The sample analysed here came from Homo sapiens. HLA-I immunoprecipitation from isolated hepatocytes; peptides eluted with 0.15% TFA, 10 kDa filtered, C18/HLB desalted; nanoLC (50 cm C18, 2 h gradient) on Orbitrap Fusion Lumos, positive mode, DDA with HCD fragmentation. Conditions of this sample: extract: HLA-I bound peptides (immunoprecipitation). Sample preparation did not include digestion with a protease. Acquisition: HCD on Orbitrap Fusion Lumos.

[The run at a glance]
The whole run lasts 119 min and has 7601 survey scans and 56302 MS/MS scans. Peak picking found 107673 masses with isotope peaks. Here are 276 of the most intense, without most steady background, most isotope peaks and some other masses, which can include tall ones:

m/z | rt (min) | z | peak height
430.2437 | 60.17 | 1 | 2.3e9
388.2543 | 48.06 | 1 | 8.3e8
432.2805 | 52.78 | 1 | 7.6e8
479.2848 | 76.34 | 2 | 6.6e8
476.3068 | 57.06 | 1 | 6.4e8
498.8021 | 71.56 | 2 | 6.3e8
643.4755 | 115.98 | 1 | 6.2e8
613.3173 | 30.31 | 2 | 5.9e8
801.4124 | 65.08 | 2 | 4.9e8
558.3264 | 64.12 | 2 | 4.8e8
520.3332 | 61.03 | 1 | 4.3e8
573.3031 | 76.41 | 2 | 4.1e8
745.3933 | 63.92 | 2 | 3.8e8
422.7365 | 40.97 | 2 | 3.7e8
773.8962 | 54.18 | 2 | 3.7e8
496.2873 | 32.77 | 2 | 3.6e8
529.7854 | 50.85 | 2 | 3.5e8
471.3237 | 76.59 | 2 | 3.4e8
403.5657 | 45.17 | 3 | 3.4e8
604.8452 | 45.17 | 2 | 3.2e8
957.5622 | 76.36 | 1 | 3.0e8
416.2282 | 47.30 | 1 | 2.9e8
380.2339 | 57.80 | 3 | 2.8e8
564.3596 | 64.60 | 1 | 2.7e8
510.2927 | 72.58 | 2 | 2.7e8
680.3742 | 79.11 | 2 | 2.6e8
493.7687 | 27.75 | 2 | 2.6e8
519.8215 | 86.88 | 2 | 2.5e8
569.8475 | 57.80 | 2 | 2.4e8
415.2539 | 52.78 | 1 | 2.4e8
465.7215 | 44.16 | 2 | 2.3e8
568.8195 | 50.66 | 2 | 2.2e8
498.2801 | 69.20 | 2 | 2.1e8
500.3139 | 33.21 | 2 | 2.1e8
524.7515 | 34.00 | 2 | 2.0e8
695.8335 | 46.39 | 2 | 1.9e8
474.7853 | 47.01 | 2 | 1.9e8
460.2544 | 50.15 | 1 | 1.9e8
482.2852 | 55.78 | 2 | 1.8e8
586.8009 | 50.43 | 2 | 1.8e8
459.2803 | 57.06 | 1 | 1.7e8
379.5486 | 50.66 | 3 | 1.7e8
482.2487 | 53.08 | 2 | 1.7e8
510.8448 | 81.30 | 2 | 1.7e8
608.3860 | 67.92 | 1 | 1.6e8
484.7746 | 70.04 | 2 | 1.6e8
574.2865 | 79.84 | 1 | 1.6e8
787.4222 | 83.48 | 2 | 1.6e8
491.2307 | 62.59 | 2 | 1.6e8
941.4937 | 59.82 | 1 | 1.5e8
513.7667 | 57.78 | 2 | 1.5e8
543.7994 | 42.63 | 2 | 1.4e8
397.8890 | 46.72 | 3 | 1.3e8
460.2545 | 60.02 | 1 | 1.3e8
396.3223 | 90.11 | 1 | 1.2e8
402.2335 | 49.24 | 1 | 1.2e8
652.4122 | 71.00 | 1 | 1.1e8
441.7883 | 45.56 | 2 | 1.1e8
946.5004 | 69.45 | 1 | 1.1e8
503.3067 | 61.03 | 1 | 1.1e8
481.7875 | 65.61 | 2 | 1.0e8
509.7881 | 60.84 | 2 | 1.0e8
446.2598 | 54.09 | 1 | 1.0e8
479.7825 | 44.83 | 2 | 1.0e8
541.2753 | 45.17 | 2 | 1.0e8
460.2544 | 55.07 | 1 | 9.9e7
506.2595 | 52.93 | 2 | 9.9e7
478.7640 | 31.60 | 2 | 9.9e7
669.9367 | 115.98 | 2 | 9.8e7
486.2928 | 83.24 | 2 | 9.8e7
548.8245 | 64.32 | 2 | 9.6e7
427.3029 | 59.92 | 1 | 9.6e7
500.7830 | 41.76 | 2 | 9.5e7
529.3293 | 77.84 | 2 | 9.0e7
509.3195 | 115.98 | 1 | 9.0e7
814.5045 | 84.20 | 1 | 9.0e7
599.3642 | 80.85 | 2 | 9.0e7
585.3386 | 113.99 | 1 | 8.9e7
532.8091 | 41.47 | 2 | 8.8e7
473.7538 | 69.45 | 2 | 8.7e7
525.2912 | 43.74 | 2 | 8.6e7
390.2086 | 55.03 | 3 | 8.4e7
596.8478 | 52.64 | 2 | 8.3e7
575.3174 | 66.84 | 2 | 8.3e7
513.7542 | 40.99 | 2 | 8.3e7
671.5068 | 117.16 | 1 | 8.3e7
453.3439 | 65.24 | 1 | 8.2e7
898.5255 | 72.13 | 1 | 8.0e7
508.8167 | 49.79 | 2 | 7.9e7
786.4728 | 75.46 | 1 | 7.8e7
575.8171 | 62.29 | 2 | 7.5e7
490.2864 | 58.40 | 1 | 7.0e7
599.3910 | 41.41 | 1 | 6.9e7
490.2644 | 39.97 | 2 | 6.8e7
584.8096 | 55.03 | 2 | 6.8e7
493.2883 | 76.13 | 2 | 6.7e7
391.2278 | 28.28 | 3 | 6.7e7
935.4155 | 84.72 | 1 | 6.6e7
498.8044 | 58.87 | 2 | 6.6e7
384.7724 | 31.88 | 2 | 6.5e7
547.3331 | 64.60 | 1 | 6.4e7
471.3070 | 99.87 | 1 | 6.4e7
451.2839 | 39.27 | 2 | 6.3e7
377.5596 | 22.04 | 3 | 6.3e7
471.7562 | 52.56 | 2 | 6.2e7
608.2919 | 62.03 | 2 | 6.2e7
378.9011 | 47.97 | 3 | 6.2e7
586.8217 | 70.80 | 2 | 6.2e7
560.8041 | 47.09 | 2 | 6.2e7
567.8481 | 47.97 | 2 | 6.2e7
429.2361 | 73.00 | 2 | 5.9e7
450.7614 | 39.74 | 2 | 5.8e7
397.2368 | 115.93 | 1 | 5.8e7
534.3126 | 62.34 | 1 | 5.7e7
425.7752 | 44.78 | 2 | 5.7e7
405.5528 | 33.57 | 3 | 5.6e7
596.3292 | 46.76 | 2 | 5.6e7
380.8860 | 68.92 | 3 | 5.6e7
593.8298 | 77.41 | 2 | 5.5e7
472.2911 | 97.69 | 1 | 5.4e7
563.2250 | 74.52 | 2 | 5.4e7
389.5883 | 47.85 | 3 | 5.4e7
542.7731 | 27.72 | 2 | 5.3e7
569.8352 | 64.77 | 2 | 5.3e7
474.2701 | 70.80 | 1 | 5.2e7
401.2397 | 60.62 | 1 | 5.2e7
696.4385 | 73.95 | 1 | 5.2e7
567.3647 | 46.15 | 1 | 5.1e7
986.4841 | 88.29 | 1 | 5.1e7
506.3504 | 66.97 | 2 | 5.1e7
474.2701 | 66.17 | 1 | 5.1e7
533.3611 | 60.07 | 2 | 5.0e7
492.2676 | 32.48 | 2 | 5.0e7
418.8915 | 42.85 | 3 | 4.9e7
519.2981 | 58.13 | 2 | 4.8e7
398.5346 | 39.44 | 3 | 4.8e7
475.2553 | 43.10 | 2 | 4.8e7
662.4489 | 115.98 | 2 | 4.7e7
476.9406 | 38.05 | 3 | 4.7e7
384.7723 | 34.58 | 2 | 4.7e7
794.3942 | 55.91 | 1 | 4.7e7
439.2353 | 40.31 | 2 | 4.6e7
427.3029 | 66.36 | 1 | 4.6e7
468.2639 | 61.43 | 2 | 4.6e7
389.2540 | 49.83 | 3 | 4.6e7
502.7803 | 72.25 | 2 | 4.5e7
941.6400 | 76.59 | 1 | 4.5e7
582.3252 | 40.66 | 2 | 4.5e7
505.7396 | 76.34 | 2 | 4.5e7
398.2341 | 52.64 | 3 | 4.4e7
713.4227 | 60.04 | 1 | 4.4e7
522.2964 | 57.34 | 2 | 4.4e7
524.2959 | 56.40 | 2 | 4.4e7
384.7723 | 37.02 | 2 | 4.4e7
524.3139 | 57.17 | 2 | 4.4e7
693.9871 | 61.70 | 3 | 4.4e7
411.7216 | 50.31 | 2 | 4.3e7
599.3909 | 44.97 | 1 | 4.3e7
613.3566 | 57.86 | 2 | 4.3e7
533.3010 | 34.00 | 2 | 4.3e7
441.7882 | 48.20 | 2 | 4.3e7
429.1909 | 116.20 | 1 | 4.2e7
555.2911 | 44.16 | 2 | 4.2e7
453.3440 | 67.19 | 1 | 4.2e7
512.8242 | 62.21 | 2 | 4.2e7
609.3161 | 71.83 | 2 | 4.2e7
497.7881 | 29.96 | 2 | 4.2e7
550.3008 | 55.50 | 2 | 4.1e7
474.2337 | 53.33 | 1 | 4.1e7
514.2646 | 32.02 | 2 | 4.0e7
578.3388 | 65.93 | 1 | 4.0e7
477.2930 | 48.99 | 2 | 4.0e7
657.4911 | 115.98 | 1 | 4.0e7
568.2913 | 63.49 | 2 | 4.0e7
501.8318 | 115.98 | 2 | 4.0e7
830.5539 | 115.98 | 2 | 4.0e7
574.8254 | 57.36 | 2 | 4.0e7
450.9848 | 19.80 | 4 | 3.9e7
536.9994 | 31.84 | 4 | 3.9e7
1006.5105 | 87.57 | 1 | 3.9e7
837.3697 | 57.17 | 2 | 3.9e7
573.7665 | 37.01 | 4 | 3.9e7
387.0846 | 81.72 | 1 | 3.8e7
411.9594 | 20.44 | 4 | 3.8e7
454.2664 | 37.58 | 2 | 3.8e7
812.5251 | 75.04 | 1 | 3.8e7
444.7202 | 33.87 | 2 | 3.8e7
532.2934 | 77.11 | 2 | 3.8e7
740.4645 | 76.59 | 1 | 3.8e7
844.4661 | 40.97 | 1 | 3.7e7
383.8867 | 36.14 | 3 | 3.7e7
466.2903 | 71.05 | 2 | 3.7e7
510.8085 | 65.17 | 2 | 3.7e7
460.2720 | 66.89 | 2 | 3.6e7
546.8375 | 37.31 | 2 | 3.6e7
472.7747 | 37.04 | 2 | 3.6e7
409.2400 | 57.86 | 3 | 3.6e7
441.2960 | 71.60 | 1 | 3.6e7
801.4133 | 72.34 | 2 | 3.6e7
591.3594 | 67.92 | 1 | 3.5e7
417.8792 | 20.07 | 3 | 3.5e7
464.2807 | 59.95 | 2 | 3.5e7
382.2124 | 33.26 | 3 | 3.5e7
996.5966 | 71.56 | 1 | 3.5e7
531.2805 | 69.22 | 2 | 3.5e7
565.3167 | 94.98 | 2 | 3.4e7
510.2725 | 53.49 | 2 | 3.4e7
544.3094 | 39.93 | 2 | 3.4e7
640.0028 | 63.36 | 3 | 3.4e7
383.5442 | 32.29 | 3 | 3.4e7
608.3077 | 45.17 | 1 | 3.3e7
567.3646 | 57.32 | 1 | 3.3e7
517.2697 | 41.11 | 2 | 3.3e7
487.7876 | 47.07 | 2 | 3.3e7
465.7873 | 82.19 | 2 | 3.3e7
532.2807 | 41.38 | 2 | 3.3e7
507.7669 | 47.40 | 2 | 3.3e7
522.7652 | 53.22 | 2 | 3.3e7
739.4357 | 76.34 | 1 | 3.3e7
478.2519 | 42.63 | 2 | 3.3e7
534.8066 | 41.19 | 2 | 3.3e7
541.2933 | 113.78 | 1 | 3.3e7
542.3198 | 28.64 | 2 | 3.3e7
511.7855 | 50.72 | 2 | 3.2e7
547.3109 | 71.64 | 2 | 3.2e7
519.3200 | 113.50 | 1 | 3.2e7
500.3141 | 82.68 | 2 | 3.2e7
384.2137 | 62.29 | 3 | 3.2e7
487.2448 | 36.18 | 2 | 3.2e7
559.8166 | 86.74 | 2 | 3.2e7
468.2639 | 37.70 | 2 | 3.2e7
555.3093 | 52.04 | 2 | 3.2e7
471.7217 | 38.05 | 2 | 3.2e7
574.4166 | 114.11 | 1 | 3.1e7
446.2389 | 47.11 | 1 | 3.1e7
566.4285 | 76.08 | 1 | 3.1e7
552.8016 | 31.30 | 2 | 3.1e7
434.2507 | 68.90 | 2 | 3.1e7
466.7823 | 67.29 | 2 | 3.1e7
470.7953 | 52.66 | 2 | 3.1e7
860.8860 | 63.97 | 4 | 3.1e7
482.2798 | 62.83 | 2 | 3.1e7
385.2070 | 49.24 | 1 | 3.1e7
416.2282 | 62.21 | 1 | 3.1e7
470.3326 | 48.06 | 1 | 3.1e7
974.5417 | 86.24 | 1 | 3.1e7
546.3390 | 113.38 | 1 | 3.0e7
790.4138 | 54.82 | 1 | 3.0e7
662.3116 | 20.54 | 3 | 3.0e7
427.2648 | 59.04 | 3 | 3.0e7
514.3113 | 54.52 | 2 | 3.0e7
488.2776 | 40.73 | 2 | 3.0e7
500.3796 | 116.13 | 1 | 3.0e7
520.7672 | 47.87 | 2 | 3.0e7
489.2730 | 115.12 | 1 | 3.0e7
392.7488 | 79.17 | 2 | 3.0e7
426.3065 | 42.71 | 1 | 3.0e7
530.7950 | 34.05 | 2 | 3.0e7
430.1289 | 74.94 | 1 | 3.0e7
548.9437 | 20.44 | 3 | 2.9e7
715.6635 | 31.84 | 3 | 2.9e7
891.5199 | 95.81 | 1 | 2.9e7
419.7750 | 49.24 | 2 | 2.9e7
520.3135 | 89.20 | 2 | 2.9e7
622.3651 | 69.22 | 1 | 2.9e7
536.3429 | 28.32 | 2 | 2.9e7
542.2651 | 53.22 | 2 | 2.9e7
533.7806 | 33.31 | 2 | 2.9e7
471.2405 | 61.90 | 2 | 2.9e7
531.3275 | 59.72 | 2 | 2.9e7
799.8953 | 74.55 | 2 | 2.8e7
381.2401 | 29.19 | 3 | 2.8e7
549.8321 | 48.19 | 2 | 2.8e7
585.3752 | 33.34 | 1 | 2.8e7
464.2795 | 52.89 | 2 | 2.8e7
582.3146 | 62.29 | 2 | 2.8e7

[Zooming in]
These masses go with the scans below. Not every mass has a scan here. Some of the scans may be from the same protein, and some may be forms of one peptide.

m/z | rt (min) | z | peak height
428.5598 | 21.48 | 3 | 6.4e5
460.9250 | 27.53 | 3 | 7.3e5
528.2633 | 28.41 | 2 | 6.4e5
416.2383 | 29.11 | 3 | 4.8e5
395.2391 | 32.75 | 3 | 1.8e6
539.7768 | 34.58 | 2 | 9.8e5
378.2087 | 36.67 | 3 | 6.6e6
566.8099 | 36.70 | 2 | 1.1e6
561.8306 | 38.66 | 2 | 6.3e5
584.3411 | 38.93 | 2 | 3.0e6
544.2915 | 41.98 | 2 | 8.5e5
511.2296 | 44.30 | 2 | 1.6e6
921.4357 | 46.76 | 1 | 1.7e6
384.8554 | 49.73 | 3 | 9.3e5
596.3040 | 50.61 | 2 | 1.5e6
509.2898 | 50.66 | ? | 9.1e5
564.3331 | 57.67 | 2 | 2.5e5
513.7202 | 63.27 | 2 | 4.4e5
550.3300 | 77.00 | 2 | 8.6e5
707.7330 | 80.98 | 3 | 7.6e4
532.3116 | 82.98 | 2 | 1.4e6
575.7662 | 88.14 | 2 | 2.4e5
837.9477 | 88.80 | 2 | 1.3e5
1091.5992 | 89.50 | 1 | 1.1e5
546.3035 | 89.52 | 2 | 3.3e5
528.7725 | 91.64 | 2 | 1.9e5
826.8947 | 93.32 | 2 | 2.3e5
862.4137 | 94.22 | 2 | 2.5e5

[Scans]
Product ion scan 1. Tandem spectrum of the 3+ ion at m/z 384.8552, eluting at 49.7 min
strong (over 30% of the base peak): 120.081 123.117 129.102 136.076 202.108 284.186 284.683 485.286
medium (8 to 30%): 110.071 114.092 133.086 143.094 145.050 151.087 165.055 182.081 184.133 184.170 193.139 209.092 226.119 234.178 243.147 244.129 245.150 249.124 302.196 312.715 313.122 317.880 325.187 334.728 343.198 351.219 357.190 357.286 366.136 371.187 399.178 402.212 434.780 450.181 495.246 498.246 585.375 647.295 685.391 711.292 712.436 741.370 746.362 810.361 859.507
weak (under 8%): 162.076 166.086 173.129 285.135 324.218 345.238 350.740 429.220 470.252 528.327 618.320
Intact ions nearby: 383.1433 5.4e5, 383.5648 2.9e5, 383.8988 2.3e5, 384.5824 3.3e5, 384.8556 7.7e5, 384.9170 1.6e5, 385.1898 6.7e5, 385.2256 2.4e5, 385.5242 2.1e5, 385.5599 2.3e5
Fragment assignments: y1 at 166.086, y2 at 313.122, y3 at 450.181, y5 at 711.292, y6 at 810.361, b3 at 343.198, y2-CH4SO at 249.124, y5-CH4SO at 647.295, y6-CH4SO at 746.362, b3-H2O at 325.187, immonium H at 110.071, immonium F at 120.081
Likeliest peptide: VDKVNFHM[+15.9949]F, probability 0.90

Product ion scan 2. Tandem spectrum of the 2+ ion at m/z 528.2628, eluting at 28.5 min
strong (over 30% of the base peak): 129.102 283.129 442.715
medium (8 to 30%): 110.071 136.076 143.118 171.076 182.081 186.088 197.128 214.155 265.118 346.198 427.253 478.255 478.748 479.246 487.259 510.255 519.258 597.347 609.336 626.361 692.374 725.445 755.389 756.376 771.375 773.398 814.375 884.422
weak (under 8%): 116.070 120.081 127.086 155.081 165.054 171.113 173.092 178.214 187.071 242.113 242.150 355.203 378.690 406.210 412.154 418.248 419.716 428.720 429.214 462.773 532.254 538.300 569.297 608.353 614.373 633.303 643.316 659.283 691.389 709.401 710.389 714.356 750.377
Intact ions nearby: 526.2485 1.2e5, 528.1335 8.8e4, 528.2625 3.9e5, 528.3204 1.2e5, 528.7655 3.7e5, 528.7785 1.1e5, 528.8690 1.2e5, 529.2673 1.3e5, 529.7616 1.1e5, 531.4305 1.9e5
Fragment assignments: y1 at 182.081, y2 at 283.129, y7 at 814.375, b2 at 242.150, b6 at 626.361, b7 at 773.398, y2-H2O at 265.118, y3-H2O at 412.154, y7-CH4SO at 750.377, b5-NH3 at 538.300, b6-H2O at 608.353, b6-NH3 at 609.336, b7-CH4SO at 709.401, b7-H2O at 755.389, b7-NH3 at 756.376, b7-NH3++ at 378.690, b8-H2O++ at 428.720, b8-NH3++ at 429.214, a2 at 214.155, prec-H2O++ at 519.258, immonium Y at 136.076
Likeliest peptide: QIKGQAM[+15.9949]TY, probability 0.90

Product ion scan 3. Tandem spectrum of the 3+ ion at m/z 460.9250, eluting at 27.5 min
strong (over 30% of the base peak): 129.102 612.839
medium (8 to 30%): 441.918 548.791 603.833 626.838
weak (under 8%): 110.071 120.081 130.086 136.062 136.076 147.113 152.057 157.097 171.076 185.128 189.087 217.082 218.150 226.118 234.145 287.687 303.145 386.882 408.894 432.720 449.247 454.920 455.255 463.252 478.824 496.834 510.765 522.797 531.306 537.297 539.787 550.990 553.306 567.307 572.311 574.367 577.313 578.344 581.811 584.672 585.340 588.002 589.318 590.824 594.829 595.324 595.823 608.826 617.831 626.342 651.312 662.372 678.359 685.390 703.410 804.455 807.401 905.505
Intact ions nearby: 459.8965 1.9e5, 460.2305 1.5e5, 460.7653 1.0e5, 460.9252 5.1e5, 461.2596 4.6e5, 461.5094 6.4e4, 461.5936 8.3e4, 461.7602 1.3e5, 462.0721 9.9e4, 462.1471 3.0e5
Fragment assignments: y1 at 147.113, y5 at 574.367, y5++ at 287.687, y6 at 703.410, y7 at 804.455, y8 at 905.505, y9++ at 531.306, y10++ at 612.839, y10+++ at 408.894, y11++ at 662.372, y11+++ at 441.918, b2 at 157.097, b5 at 577.313, b6 at 678.359, b7 at 807.401, b9++ at 510.765, b10++ at 567.307, b11++ at 617.831, y1-NH3 at 130.086, y9-NH3++ at 522.797, y10-H2O++ at 603.833, b11-H2O++ at 608.826, a2 at 129.102, prec-H2O+++ at 454.920, immonium Y at 136.076, prec-H2O+++ M+1 at 455.255
Likeliest peptide: GVYRTTEGRLTK, probability 0.99

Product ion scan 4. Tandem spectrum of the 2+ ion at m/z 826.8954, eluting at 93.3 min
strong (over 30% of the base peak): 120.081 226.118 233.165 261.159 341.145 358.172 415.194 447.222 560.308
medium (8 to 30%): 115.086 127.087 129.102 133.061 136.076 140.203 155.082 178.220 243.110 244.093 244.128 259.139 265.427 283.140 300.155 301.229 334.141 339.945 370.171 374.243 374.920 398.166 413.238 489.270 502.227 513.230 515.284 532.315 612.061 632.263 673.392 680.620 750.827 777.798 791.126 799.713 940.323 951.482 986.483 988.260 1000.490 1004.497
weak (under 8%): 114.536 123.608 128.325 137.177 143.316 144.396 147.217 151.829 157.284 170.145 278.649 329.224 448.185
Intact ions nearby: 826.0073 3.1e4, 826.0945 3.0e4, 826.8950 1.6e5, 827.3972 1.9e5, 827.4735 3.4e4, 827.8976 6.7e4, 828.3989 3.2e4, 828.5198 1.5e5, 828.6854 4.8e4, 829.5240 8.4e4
Fragment assignments: y1 at 133.061, y3 at 358.172, y4 at 415.194, y5 at 502.227, b2 at 261.159, b3 at 374.243, b4 at 489.270, b5 at 560.308, b6 at 673.392, b9 at 1004.497, y2-H2O at 243.110, y2-NH3 at 244.093, y3-NH3 at 341.145, y4-NH3 at 398.166, y6-NH3 at 632.263, b9-H2O at 986.483, a2 at 233.165, a5 at 532.315, internal GP-CO at 127.087, internal GP at 155.082, internal PQ at 226.118, internal GPQ at 283.140, internal LDA at 300.155, internal SGPQ at 370.171, internal LLDA at 413.238, immonium F at 120.081
Likeliest peptide: FLLDALSEDFSGPQN, probability 0.99

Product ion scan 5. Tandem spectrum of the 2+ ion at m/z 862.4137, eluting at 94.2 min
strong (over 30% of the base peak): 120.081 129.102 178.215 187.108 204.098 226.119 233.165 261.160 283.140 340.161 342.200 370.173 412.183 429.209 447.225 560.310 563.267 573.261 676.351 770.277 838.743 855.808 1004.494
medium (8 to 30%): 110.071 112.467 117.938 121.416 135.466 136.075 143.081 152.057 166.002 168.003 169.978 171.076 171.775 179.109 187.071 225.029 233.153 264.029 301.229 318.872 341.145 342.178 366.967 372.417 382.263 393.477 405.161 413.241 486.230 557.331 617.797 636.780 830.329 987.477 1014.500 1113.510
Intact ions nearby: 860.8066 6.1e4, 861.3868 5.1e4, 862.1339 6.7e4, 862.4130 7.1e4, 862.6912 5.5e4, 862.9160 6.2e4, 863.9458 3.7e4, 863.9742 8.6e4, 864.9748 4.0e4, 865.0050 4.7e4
Compared with scan 4, the neutral mass is about 71.04 Da heavier. Shared peaks include that scan's b2, b5 and b9. Moved by the same mass: that scan's y1 to 204.098 (y2 here), y3 to 429.209 (y4 here), y4 to 486.230 (y5 here), y5 to 573.261 (y6 here).
Fragment assignments: y2 at 204.098, y4 at 429.209, y5 at 486.230, y6 at 573.261, b2 at 261.160, b5 at 560.310, b9 at 1004.494, y2-NH3 at 187.071, y4-NH3 at 412.183, a2 at 233.165, internal GPQ at 283.140, internal PQN at 340.161, internal LLD at 342.200, internal SGPQ at 370.173, internal LLDA at 413.241, immonium F at 120.081
Likeliest peptide: FLLDALSEDFSGPQNA, probability 0.90

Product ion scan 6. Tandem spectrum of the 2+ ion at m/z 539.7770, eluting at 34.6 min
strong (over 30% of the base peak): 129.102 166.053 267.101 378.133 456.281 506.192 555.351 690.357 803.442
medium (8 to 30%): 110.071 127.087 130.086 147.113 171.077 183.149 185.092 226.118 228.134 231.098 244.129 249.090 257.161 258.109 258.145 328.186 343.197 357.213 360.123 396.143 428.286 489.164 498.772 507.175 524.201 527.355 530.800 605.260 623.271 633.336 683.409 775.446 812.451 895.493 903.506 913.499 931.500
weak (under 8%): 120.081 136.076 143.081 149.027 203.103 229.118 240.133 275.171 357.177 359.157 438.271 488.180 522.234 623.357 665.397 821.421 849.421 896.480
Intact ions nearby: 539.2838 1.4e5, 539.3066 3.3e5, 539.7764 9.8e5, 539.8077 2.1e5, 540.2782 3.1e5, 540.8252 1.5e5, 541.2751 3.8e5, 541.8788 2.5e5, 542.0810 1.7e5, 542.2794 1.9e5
Fragment assignments: y1 at 166.053, y2 at 267.101, y3 at 396.143, y4 at 524.201, y5 at 623.271, b2 at 244.129, b3 at 357.213, b4 at 456.281, b5 at 555.351, b6 at 683.409, b7 at 812.451, b8 at 913.499, y2-CH4SO at 203.103, y2-H2O at 249.090, y3-H2O at 378.133, y4-H2O at 506.192, y4-NH3 at 507.175, y5-H2O at 605.260, b2-H2O at 226.118, b4-H2O at 438.271, b6-H2O at 665.397, b8-H2O at 895.493, b8-NH3 at 896.480, a4 at 428.286, a5 at 527.355, internal VQ at 228.134, internal DI at 229.118, internal ET at 231.098, internal QE at 258.109, internal DIV at 328.186, internal VQE at 357.177, internal QET at 359.157
Likeliest peptide: KDIVVQETM[+15.9949], probability 0.99

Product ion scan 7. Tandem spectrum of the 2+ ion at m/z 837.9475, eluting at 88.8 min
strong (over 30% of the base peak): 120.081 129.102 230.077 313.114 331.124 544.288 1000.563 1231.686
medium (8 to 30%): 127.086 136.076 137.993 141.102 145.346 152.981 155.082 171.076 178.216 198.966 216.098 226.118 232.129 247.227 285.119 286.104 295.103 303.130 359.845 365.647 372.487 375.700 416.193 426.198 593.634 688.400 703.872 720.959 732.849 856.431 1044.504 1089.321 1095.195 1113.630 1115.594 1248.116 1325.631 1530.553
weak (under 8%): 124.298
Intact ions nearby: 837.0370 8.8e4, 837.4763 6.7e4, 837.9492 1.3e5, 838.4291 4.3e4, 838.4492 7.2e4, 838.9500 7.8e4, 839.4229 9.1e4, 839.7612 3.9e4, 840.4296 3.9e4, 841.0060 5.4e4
Fragment assignments: -
Likeliest peptide: unassigned

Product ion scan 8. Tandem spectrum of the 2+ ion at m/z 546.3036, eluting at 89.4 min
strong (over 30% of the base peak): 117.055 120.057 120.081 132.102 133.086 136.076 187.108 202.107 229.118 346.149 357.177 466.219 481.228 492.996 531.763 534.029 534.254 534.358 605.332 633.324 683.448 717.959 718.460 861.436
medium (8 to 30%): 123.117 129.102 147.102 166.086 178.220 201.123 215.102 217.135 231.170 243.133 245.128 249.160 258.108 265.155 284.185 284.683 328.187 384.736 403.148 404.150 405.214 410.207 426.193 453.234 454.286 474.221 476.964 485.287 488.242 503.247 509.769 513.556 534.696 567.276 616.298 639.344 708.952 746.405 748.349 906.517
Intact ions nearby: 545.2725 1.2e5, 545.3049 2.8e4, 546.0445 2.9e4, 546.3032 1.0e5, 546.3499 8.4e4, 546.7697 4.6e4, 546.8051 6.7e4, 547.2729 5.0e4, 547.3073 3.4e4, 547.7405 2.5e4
Fragment assignments: y1 at 132.102, y2 at 231.170, b3 at 405.214, b4 at 534.254, b5 at 633.324, b6 at 746.405, b7 at 861.436, y3-H2O at 328.187, b5-NH3 at 616.298, a2 at 249.160, a5 at 605.332, internal QEV at 357.177, immonium Y at 136.076
Likeliest peptide: YLQEVIDVL, probability 0.99

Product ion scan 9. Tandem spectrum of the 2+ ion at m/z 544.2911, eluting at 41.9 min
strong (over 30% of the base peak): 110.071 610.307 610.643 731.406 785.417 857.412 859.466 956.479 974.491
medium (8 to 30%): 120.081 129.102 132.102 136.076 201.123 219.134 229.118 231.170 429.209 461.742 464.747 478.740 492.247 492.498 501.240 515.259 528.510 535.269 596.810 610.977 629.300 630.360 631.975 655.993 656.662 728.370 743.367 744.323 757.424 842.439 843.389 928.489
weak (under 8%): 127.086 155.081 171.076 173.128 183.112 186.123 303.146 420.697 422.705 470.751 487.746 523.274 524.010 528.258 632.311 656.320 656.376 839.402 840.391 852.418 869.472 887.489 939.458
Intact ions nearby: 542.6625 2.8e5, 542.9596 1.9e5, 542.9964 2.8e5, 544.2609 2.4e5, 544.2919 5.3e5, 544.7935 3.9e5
Fragment assignments: y1 at 132.102, y2 at 231.170, y5 at 630.360, y6 at 731.406, y7 at 859.466, y8 at 974.491, y8++ at 487.746, b2 at 229.118, b6 at 743.367, b7 at 857.412, b7++ at 429.209, b8 at 956.479, b8++ at 478.740, y7-NH3 at 842.439, b7-H2O at 839.402, b7-NH3 at 840.391, b7-NH3++ at 420.697, b8-NH3 at 939.458, a2 at 201.123, a8 at 928.489, internal DQTR at 501.240, internal QTRE at 515.259
Likeliest peptide: IDQTRENVL, probability 0.99

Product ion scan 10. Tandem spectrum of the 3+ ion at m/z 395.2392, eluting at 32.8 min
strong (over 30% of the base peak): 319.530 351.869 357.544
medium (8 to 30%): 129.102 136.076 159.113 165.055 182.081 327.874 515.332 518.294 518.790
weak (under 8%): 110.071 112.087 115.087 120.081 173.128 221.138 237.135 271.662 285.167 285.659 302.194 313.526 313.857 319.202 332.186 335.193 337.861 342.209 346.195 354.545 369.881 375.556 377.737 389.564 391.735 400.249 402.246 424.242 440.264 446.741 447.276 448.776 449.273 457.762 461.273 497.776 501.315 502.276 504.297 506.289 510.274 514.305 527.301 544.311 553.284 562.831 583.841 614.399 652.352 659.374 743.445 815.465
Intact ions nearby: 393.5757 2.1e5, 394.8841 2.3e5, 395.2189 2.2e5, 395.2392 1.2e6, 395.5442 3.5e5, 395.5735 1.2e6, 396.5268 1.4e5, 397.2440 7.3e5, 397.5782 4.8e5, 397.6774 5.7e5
Fragment assignments: y3 at 402.246, y4 at 515.332, y5 at 614.399, y6 at 743.445, y8++ at 514.305, b2 at 285.167, b3++ at 221.138, b4++ at 285.659, b5++ at 335.193, b6++ at 391.735, b3-NH3 at 424.242, b4-NH3 at 553.284, b5-NH3 at 652.352, b7-NH3++ at 461.273, b8-NH3++ at 518.294, prec-NH3+++ at 389.564, immonium R-NH3 at 112.087
Likeliest peptide: RQREVLRNL, probability 0.99

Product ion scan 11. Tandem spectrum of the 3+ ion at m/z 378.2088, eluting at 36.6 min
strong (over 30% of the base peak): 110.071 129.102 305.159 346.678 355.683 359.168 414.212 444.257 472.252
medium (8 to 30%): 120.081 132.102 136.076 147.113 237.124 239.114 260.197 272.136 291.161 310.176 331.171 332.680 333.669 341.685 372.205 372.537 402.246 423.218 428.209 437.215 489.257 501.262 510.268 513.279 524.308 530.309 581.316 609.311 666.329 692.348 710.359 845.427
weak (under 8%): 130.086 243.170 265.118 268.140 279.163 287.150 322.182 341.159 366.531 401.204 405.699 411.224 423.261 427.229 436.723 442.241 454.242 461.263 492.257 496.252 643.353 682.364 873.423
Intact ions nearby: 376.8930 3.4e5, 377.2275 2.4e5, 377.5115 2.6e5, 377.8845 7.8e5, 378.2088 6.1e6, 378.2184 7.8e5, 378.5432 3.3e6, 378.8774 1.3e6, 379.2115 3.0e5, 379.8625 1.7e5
Fragment assignments: y1 at 132.102, y2 at 260.197, y3 at 423.261, y4 at 524.308, b2 at 272.136, b3 at 359.168, b4 at 472.252, b5 at 609.311, b5++ at 305.159, b6 at 710.359, b6++ at 355.683, b7 at 873.423, b7++ at 437.215, b8++ at 501.262, y2-NH3 at 243.170, y5-H2O at 643.353, y5-H2O++ at 322.182, b3-H2O at 341.159, b4-H2O at 454.242, b6-H2O at 692.348, b6-H2O++ at 346.678, b7-H2O++ at 428.209, b8-H2O++ at 492.257, a3 at 331.171, a4 at 444.257, a5 at 581.316, a6 at 682.364, a7 at 845.427, prec-H2O+++ at 372.205, prec-NH3+++ at 372.537, internal TY-CO at 237.124, internal HT at 239.114, internal TY at 265.118, immonium H at 110.071, immonium Y at 136.076
Likeliest peptide: RDSLHTYKL, probability 0.99

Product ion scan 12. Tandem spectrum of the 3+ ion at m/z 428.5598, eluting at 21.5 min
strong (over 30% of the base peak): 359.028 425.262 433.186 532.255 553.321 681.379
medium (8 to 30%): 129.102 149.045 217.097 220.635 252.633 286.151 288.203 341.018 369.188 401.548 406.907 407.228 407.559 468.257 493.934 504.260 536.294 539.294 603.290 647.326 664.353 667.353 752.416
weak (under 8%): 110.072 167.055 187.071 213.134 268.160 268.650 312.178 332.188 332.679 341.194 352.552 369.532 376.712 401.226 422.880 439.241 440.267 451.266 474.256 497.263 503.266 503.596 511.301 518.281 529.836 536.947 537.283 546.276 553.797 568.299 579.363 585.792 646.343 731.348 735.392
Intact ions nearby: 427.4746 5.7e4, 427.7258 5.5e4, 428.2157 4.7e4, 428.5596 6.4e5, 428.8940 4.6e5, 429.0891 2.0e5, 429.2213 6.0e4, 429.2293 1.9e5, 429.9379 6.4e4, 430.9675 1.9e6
Fragment assignments: y2 at 288.203, y3 at 425.262, y3++ at 213.134, y4 at 553.321, y5 at 681.379, y5++ at 341.194, y6 at 752.416, y6++ at 376.712, b2 at 286.151, b3 at 433.186, b3++ at 217.097, b4 at 532.255, b5 at 603.290, b6 at 731.348, y4-NH3 at 536.294, y4-NH3++ at 268.650, y5-NH3 at 664.353, y5-NH3++ at 332.679, y6-NH3 at 735.392, b3-CH4SO at 369.188, b4-CH4SO at 468.257, b5-CH4SO at 539.294, b6-CH4SO at 667.353, a4 at 504.260, prec-CH4SO+++ at 407.228, prec-NH3+++ at 422.880, immonium H at 110.072, prec-CH4SO+++ M+1 at 407.559
Likeliest peptide: REM[+15.9949]VAQQHRL, probability 0.99

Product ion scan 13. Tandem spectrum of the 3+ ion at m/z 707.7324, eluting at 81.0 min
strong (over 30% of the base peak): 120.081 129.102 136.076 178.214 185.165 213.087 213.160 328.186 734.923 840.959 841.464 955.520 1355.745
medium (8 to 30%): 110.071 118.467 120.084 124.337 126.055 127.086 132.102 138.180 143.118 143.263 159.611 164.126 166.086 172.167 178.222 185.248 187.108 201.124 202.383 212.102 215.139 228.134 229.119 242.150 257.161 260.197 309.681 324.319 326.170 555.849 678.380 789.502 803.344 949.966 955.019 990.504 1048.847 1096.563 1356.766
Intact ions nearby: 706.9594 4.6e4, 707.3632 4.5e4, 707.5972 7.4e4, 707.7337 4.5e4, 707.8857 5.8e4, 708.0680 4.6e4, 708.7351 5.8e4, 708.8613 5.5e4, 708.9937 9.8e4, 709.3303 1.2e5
Fragment assignments: y1 at 132.102, y2 at 260.197, y12 at 1355.745, y12++ at 678.380, y13++ at 734.923, y15++ at 840.959, y17++ at 955.019, b2 at 213.160, b3 at 328.186, a2 at 185.165, internal DLP at 326.170, y15++ M+1 at 841.464, y17++ M+1 at 955.520
Likeliest peptide: VLDLPDLPEDKLAQSVQKL, probability 0.90

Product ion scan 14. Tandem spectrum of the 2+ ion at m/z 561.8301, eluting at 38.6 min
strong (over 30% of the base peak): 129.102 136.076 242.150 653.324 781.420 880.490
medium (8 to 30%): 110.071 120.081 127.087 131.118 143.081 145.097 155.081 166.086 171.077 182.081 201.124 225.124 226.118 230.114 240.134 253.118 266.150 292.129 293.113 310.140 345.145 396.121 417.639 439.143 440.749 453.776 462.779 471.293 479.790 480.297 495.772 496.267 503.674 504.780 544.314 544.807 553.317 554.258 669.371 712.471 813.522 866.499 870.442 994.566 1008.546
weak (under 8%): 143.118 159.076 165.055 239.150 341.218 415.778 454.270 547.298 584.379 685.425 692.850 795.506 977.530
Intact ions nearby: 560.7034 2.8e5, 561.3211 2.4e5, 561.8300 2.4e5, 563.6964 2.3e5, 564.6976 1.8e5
Fragment assignments: y1 at 182.081, y2 at 310.140, y7 at 866.499, y8 at 994.566, b6 at 712.471, b7 at 813.522, b8++ at 471.293, y2-H2O at 292.129, y2-NH3 at 293.113, y8-NH3 at 977.530, b2-H2O at 239.150, b2-NH3 at 240.134, b7-H2O at 795.506, b8-NH3++ at 462.779, prec-NH3++ at 553.317, immonium Y at 136.076
Likeliest peptide: KQTKLLTQY, probability 0.99
Likely co-fragmented peptide: IQVKVRDTY, charge 2, m/z 561.32; its peaks: b2 at 242.150, b3 at 341.218, y4 at 554.258, y5 at 653.324, y6 at 781.420, y7 at 880.490, y8 at 1008.546

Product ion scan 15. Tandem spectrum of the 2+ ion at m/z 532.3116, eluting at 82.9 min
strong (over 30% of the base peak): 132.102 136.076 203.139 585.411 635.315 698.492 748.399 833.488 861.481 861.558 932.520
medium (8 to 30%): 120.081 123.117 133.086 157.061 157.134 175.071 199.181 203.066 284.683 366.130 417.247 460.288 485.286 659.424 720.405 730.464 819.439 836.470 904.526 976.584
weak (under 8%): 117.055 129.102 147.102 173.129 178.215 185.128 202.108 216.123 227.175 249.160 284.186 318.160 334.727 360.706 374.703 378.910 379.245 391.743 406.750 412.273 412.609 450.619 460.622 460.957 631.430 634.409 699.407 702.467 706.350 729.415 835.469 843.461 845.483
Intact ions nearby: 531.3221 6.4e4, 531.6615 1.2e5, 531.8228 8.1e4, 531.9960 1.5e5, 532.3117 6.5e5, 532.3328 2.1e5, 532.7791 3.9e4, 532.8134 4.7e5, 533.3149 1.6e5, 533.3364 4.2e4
Fragment assignments: y1 at 132.102, y2 at 203.139, y5 at 585.411, y6 at 698.492, y7 at 861.558, y8 at 976.584, b2 at 203.066, b3 at 366.130, b5 at 635.315, b5++ at 318.160, b6 at 748.399, b6++ at 374.703, b7 at 861.481, b8 at 932.520, y2-H2O at 185.128, a2 at 175.071, a6 at 720.405, a7 at 833.488, a8 at 904.526, internal LL-CO at 199.181, internal LL at 227.175, immonium Y at 136.076
Likeliest peptide: SDYIRLLAI, probability 0.99

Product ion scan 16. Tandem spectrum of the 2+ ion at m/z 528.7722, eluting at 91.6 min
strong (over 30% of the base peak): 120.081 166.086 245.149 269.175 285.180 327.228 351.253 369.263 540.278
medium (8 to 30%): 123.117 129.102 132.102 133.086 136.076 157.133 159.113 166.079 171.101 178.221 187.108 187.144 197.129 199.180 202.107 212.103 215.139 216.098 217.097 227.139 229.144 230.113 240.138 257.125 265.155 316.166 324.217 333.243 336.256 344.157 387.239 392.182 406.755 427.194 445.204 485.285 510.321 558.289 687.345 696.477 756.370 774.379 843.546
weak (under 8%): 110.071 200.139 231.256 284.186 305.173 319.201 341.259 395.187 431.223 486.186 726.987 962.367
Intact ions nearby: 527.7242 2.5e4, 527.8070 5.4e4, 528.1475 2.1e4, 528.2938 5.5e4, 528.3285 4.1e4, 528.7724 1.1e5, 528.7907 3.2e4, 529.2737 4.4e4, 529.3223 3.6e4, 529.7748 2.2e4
Fragment assignments: y1 at 166.086, y2 at 265.155, b2 at 216.098, b3 at 344.157, b4 at 445.204, b5 at 558.289, b4-H2O at 427.194, b5-H2O at 540.278, b6-H2O at 687.345, b7-H2O at 774.379, immonium F at 120.081
Likeliest peptide: SQQTIFSVF, probability 0.99

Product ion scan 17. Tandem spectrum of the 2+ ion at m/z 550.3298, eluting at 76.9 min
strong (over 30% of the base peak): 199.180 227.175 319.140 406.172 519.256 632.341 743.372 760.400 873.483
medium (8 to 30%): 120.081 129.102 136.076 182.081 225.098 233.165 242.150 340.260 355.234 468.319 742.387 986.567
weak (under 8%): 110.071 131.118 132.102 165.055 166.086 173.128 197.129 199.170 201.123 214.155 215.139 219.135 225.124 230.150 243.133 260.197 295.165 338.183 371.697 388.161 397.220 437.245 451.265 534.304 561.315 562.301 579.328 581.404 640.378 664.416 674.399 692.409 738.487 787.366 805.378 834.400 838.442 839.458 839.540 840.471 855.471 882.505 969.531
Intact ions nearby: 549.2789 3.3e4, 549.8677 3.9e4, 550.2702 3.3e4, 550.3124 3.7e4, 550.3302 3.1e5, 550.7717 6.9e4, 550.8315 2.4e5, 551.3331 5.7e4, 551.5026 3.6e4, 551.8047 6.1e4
Fragment assignments: y1 at 182.081, y2 at 319.140, y3 at 406.172, y4 at 519.256, y5 at 632.341, y6 at 760.400, y7 at 873.483, y7++ at 437.245, y8 at 986.567, b2 at 227.175, b3 at 340.260, b4 at 468.319, b5 at 581.404, y3-H2O at 388.161, y6-H2O at 742.387, y6-NH3 at 743.372, y6-H2O++ at 371.697, y7-H2O at 855.471, a2 at 199.180, internal IS-CO at 173.128, internal IS at 201.123, internal IQ-CO at 214.155, internal SH at 225.098, internal IQ at 242.150, internal ISH at 338.183, internal LIQ at 355.234, internal IISH at 451.265, immonium H at 110.071, immonium Y at 136.076
Likeliest peptide: ILIQIISHY, probability 0.99

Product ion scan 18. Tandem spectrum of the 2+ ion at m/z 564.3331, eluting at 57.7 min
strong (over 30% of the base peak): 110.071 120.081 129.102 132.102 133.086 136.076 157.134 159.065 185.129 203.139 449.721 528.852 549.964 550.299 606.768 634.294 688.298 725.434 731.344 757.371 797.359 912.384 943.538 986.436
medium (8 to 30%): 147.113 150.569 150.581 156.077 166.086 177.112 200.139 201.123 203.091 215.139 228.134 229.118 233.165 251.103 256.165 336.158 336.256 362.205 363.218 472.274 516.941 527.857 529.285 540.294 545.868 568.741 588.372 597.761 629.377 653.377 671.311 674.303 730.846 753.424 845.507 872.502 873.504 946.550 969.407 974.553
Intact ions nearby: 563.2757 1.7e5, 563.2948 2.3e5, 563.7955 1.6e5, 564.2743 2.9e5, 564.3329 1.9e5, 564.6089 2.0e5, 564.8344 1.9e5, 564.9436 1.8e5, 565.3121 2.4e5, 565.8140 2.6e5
Fragment assignments: y1 at 147.113, y3 at 362.205, y5 at 588.372, y6 at 725.434, y6++ at 363.218, y7 at 872.502, y8 at 943.538, y8++ at 472.274, b2 at 185.129, b3 at 256.165, b5 at 540.294, b6 at 653.377, y1-H2O at 129.102, a2 at 157.134, immonium H at 110.071, immonium F at 120.081, y7 M+1 at 873.504
Likeliest peptide: ALAFHLISQK, probability 0.99

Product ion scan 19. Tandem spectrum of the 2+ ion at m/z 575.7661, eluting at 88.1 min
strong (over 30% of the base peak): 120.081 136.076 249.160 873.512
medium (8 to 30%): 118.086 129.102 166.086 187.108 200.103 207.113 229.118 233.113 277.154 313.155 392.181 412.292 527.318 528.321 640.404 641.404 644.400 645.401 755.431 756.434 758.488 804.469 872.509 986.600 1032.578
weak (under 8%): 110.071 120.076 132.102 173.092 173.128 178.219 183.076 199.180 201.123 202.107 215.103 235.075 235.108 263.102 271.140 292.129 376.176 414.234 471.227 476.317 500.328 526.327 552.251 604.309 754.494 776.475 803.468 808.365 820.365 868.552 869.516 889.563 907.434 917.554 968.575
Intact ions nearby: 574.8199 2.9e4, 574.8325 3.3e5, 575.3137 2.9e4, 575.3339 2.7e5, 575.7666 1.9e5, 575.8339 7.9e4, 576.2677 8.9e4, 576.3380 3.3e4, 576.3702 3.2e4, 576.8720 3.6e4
Fragment assignments: y1 at 166.086, y2 at 313.155, b2 at 200.103, b3 at 271.140, b6 at 604.309, b2-NH3 at 183.076, b8-H2O at 820.365, internal AGY at 292.129, immonium F at 120.081, immonium Y at 136.076
Likeliest peptide: AQAGYLM[+15.9949]SFF, probability 0.99
Likely co-fragmented peptide: YLDIKGLLDV, charge 2, m/z 574.83; its peaks: y1 at 118.086, y2 at 233.113, b2 at 277.154, b3 at 392.181, y6 at 644.400, b7 at 803.468, y8 at 872.509

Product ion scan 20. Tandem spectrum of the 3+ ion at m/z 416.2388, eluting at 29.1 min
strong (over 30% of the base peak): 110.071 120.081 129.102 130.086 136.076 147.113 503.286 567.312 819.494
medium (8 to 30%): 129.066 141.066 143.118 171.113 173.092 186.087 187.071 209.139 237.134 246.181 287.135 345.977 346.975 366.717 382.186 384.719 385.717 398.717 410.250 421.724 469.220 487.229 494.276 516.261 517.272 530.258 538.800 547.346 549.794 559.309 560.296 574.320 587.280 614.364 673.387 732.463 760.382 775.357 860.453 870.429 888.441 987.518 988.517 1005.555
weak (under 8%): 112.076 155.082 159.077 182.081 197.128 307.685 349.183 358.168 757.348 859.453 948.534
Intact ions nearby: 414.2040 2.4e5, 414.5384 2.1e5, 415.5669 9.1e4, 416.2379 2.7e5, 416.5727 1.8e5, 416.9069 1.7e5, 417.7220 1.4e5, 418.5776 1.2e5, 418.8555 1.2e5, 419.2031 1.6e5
Fragment assignments: y1 at 147.113, y2 at 246.181, y5 at 547.346, y7 at 732.463, y8 at 819.494, y8++ at 410.250, y9 at 948.534, y10 at 1005.555, y10++ at 503.286, y11++ at 538.800, y12++ at 567.312, b2 at 171.113, b10 at 888.441, y1-H2O at 129.102, y1-NH3 at 130.086, y10-H2O++ at 494.276, b10-H2O at 870.429, a2 at 143.118, a10 at 860.453, internal GA at 129.066, internal GE-CO at 159.077, internal GAG at 186.087, internal GE at 187.071
Likeliest peptide: LGAGESGKSTIVK, probability 0.99

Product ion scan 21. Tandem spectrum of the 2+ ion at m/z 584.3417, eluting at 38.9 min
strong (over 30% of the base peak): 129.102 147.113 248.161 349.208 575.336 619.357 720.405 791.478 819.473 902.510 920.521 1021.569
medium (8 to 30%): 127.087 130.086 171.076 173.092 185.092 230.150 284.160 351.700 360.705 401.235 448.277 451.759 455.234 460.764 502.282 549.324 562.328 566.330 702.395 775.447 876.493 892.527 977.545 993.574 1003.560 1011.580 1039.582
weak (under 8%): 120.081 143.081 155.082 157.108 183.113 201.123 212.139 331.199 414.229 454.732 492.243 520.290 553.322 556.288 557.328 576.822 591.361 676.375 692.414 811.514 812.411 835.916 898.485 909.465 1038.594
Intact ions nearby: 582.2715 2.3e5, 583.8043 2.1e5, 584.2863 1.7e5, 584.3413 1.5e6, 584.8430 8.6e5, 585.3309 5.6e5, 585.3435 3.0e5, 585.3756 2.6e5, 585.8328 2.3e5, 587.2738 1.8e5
Fragment assignments: y1 at 147.113, y2 at 248.161, y3 at 349.208, y4 at 448.277, y5 at 549.324, y8 at 898.485, y9 at 1011.580, b4 at 520.290, b5 at 619.357, b6 at 720.405, b6++ at 360.705, b7 at 819.473, b8 at 920.521, b8++ at 460.764, b9 at 1021.569, y1-H2O at 129.102, y1-NH3 at 130.086, y2-H2O at 230.150, y3-H2O at 331.199, b4-H2O at 502.282, b6-H2O at 702.395, b6-H2O++ at 351.700, b7-H2O++ at 401.235, b8-H2O at 902.510, b8-H2O++ at 451.759, b9-H2O at 1003.560, a5 at 591.361, a6 at 692.414, a7 at 791.478, a8 at 892.527, a9 at 993.574, prec-H2O++ at 575.336, internal VT-H2O at 183.113, internal VT at 201.123
Likeliest peptide: RLYSVTVTTK, probability 0.99

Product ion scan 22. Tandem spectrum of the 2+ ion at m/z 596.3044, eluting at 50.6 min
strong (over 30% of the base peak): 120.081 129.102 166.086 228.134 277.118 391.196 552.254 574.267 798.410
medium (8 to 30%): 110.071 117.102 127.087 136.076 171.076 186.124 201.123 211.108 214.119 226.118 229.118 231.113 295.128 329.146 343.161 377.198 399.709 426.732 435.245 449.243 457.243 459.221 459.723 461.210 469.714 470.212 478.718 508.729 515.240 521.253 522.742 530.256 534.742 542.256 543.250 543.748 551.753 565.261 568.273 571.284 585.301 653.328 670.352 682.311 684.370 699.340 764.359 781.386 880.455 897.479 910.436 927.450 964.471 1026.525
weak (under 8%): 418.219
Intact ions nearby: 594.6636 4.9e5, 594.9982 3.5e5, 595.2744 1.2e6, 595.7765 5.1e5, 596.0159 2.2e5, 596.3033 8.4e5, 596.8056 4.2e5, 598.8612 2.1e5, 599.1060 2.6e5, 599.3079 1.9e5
Fragment assignments: y1 at 166.086, y2 at 295.128, y8 at 964.471, b2 at 228.134, b5 at 585.301, b6 at 684.370, b7 at 798.410, b7++ at 399.709, b8 at 897.479, b8++ at 449.243, b9 at 1026.525, y2-H2O at 277.118, b2-NH3 at 211.108, b5-NH3 at 568.273, b7-NH3 at 781.386, b7-NH3++ at 391.196, b8-NH3 at 880.455, internal VN-CO at 186.124, internal VE-CO at 201.123, internal VN at 214.119, internal VE at 229.118, internal NDV at 329.146, internal NVE at 343.161, internal KNDV at 457.243, immonium F at 120.081
Likeliest peptide: VQKNDVNVEF, probability 0.99

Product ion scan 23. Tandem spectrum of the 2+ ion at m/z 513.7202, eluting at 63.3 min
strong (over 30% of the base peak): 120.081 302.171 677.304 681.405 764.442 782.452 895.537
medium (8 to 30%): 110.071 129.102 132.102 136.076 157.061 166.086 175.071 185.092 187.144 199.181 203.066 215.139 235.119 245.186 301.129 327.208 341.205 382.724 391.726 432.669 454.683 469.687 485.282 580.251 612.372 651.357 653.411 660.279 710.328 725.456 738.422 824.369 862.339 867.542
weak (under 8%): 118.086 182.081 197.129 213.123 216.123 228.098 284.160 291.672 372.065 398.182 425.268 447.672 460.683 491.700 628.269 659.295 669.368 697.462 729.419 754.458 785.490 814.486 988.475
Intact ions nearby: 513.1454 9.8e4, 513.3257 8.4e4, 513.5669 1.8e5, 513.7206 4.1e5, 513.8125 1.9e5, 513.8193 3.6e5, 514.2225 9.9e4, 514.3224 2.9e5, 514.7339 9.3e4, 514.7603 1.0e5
Fragment assignments: y1 at 166.086, y4 at 580.251, y5 at 677.304, y6 at 824.369, b2 at 203.066, y5-NH3 at 660.279, a2 at 175.071, internal PHY at 398.182, immonium H at 110.071, immonium F at 120.081, immonium Y at 136.076
Likeliest peptide: SDFPHYNF, probability 0.98
Likely co-fragmented peptide: IQRSPVTLL, charge 2, m/z 513.82; its peaks: y1 at 132.102, y2 at 245.186, b4 at 485.282, b6 at 681.405, b7 at 782.452, y7 at 785.490, b8 at 895.537

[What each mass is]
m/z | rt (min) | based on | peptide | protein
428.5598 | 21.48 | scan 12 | REM[+15.9949]VAQQHRL | ANGPTL8
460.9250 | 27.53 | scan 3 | GVYRTTEGRLTK | ANGPTL8
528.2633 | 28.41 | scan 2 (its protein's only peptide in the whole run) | QIKGQAM[+15.9949]TY | UBR3 (rests on one peptide)
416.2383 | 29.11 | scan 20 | LGAGESGKSTIVK | GNAS (or a close relative)
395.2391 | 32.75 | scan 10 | RQREVLRNL | HERPUD1
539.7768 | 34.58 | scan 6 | KDIVVQETM[+15.9949] | CALU
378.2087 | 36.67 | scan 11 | RDSLHTYKL | PLEKHA6
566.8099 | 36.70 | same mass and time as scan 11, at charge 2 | RDSLHTYKL | PLEKHA6
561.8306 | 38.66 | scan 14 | KQTKLLTQY | AP3B1 (or a close relative)
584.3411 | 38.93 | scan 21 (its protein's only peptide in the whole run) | RLYSVTVTTK | PTPRB (rests on one peptide)
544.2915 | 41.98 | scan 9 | IDQTRENVL | MAOB
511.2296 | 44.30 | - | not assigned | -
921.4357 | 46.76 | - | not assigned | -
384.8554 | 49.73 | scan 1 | VDKVNFHM[+15.9949]F | GNAS (or a close relative)
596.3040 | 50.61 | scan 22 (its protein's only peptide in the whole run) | VQKNDVNVEF | SUGT1 (rests on one peptide)
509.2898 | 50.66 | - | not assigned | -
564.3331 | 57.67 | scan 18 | ALAFHLISQK | EPS15
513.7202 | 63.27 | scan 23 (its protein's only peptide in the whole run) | SDFPHYNF | RNF24 (rests on one peptide)
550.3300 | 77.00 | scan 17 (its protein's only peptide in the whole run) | ILIQIISHY | PIGM (rests on one peptide)
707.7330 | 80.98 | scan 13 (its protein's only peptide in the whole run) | VLDLPDLPEDKLAQSVQKL | HYOU1 (rests on one peptide)
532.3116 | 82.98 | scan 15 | SDYIRLLAI | SNX1
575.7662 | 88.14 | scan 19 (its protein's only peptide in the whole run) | AQAGYLM[+15.9949]SFF | SLC67A1 (rests on one peptide)
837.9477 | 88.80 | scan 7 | not assigned | -
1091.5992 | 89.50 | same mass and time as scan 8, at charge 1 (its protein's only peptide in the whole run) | YLQEVIDVL | NUCB1 (rests on one peptide)
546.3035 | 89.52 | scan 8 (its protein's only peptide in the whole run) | YLQEVIDVL | NUCB1 (rests on one peptide)
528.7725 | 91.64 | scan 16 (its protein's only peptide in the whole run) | SQQTIFSVF | LIG4 (rests on one peptide)
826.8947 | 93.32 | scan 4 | FLLDALSEDFSGPQN | CAST
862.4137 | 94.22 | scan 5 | FLLDALSEDFSGPQNA | CAST

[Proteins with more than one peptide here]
- Scans 1 and 20: 2 peptides of Guanine nucleotide-binding protein G(s) subunit alpha isoforms short (GNAS, P63092). These scans cover residues 46-58 and 214-222 of its 394 residues. Each could also come from a close relative.
- Scans 3 and 12: 2 peptides of Angiopoietin-like protein 8 (ANGPTL8, Q6UXH0). These scans cover residues 51-62 and 175-184 of its 198 residues.
- Scans 4 and 5: 2 peptides of Calpastatin (CAST, P20810). These scans cover residues 510-525 of its 708 residues.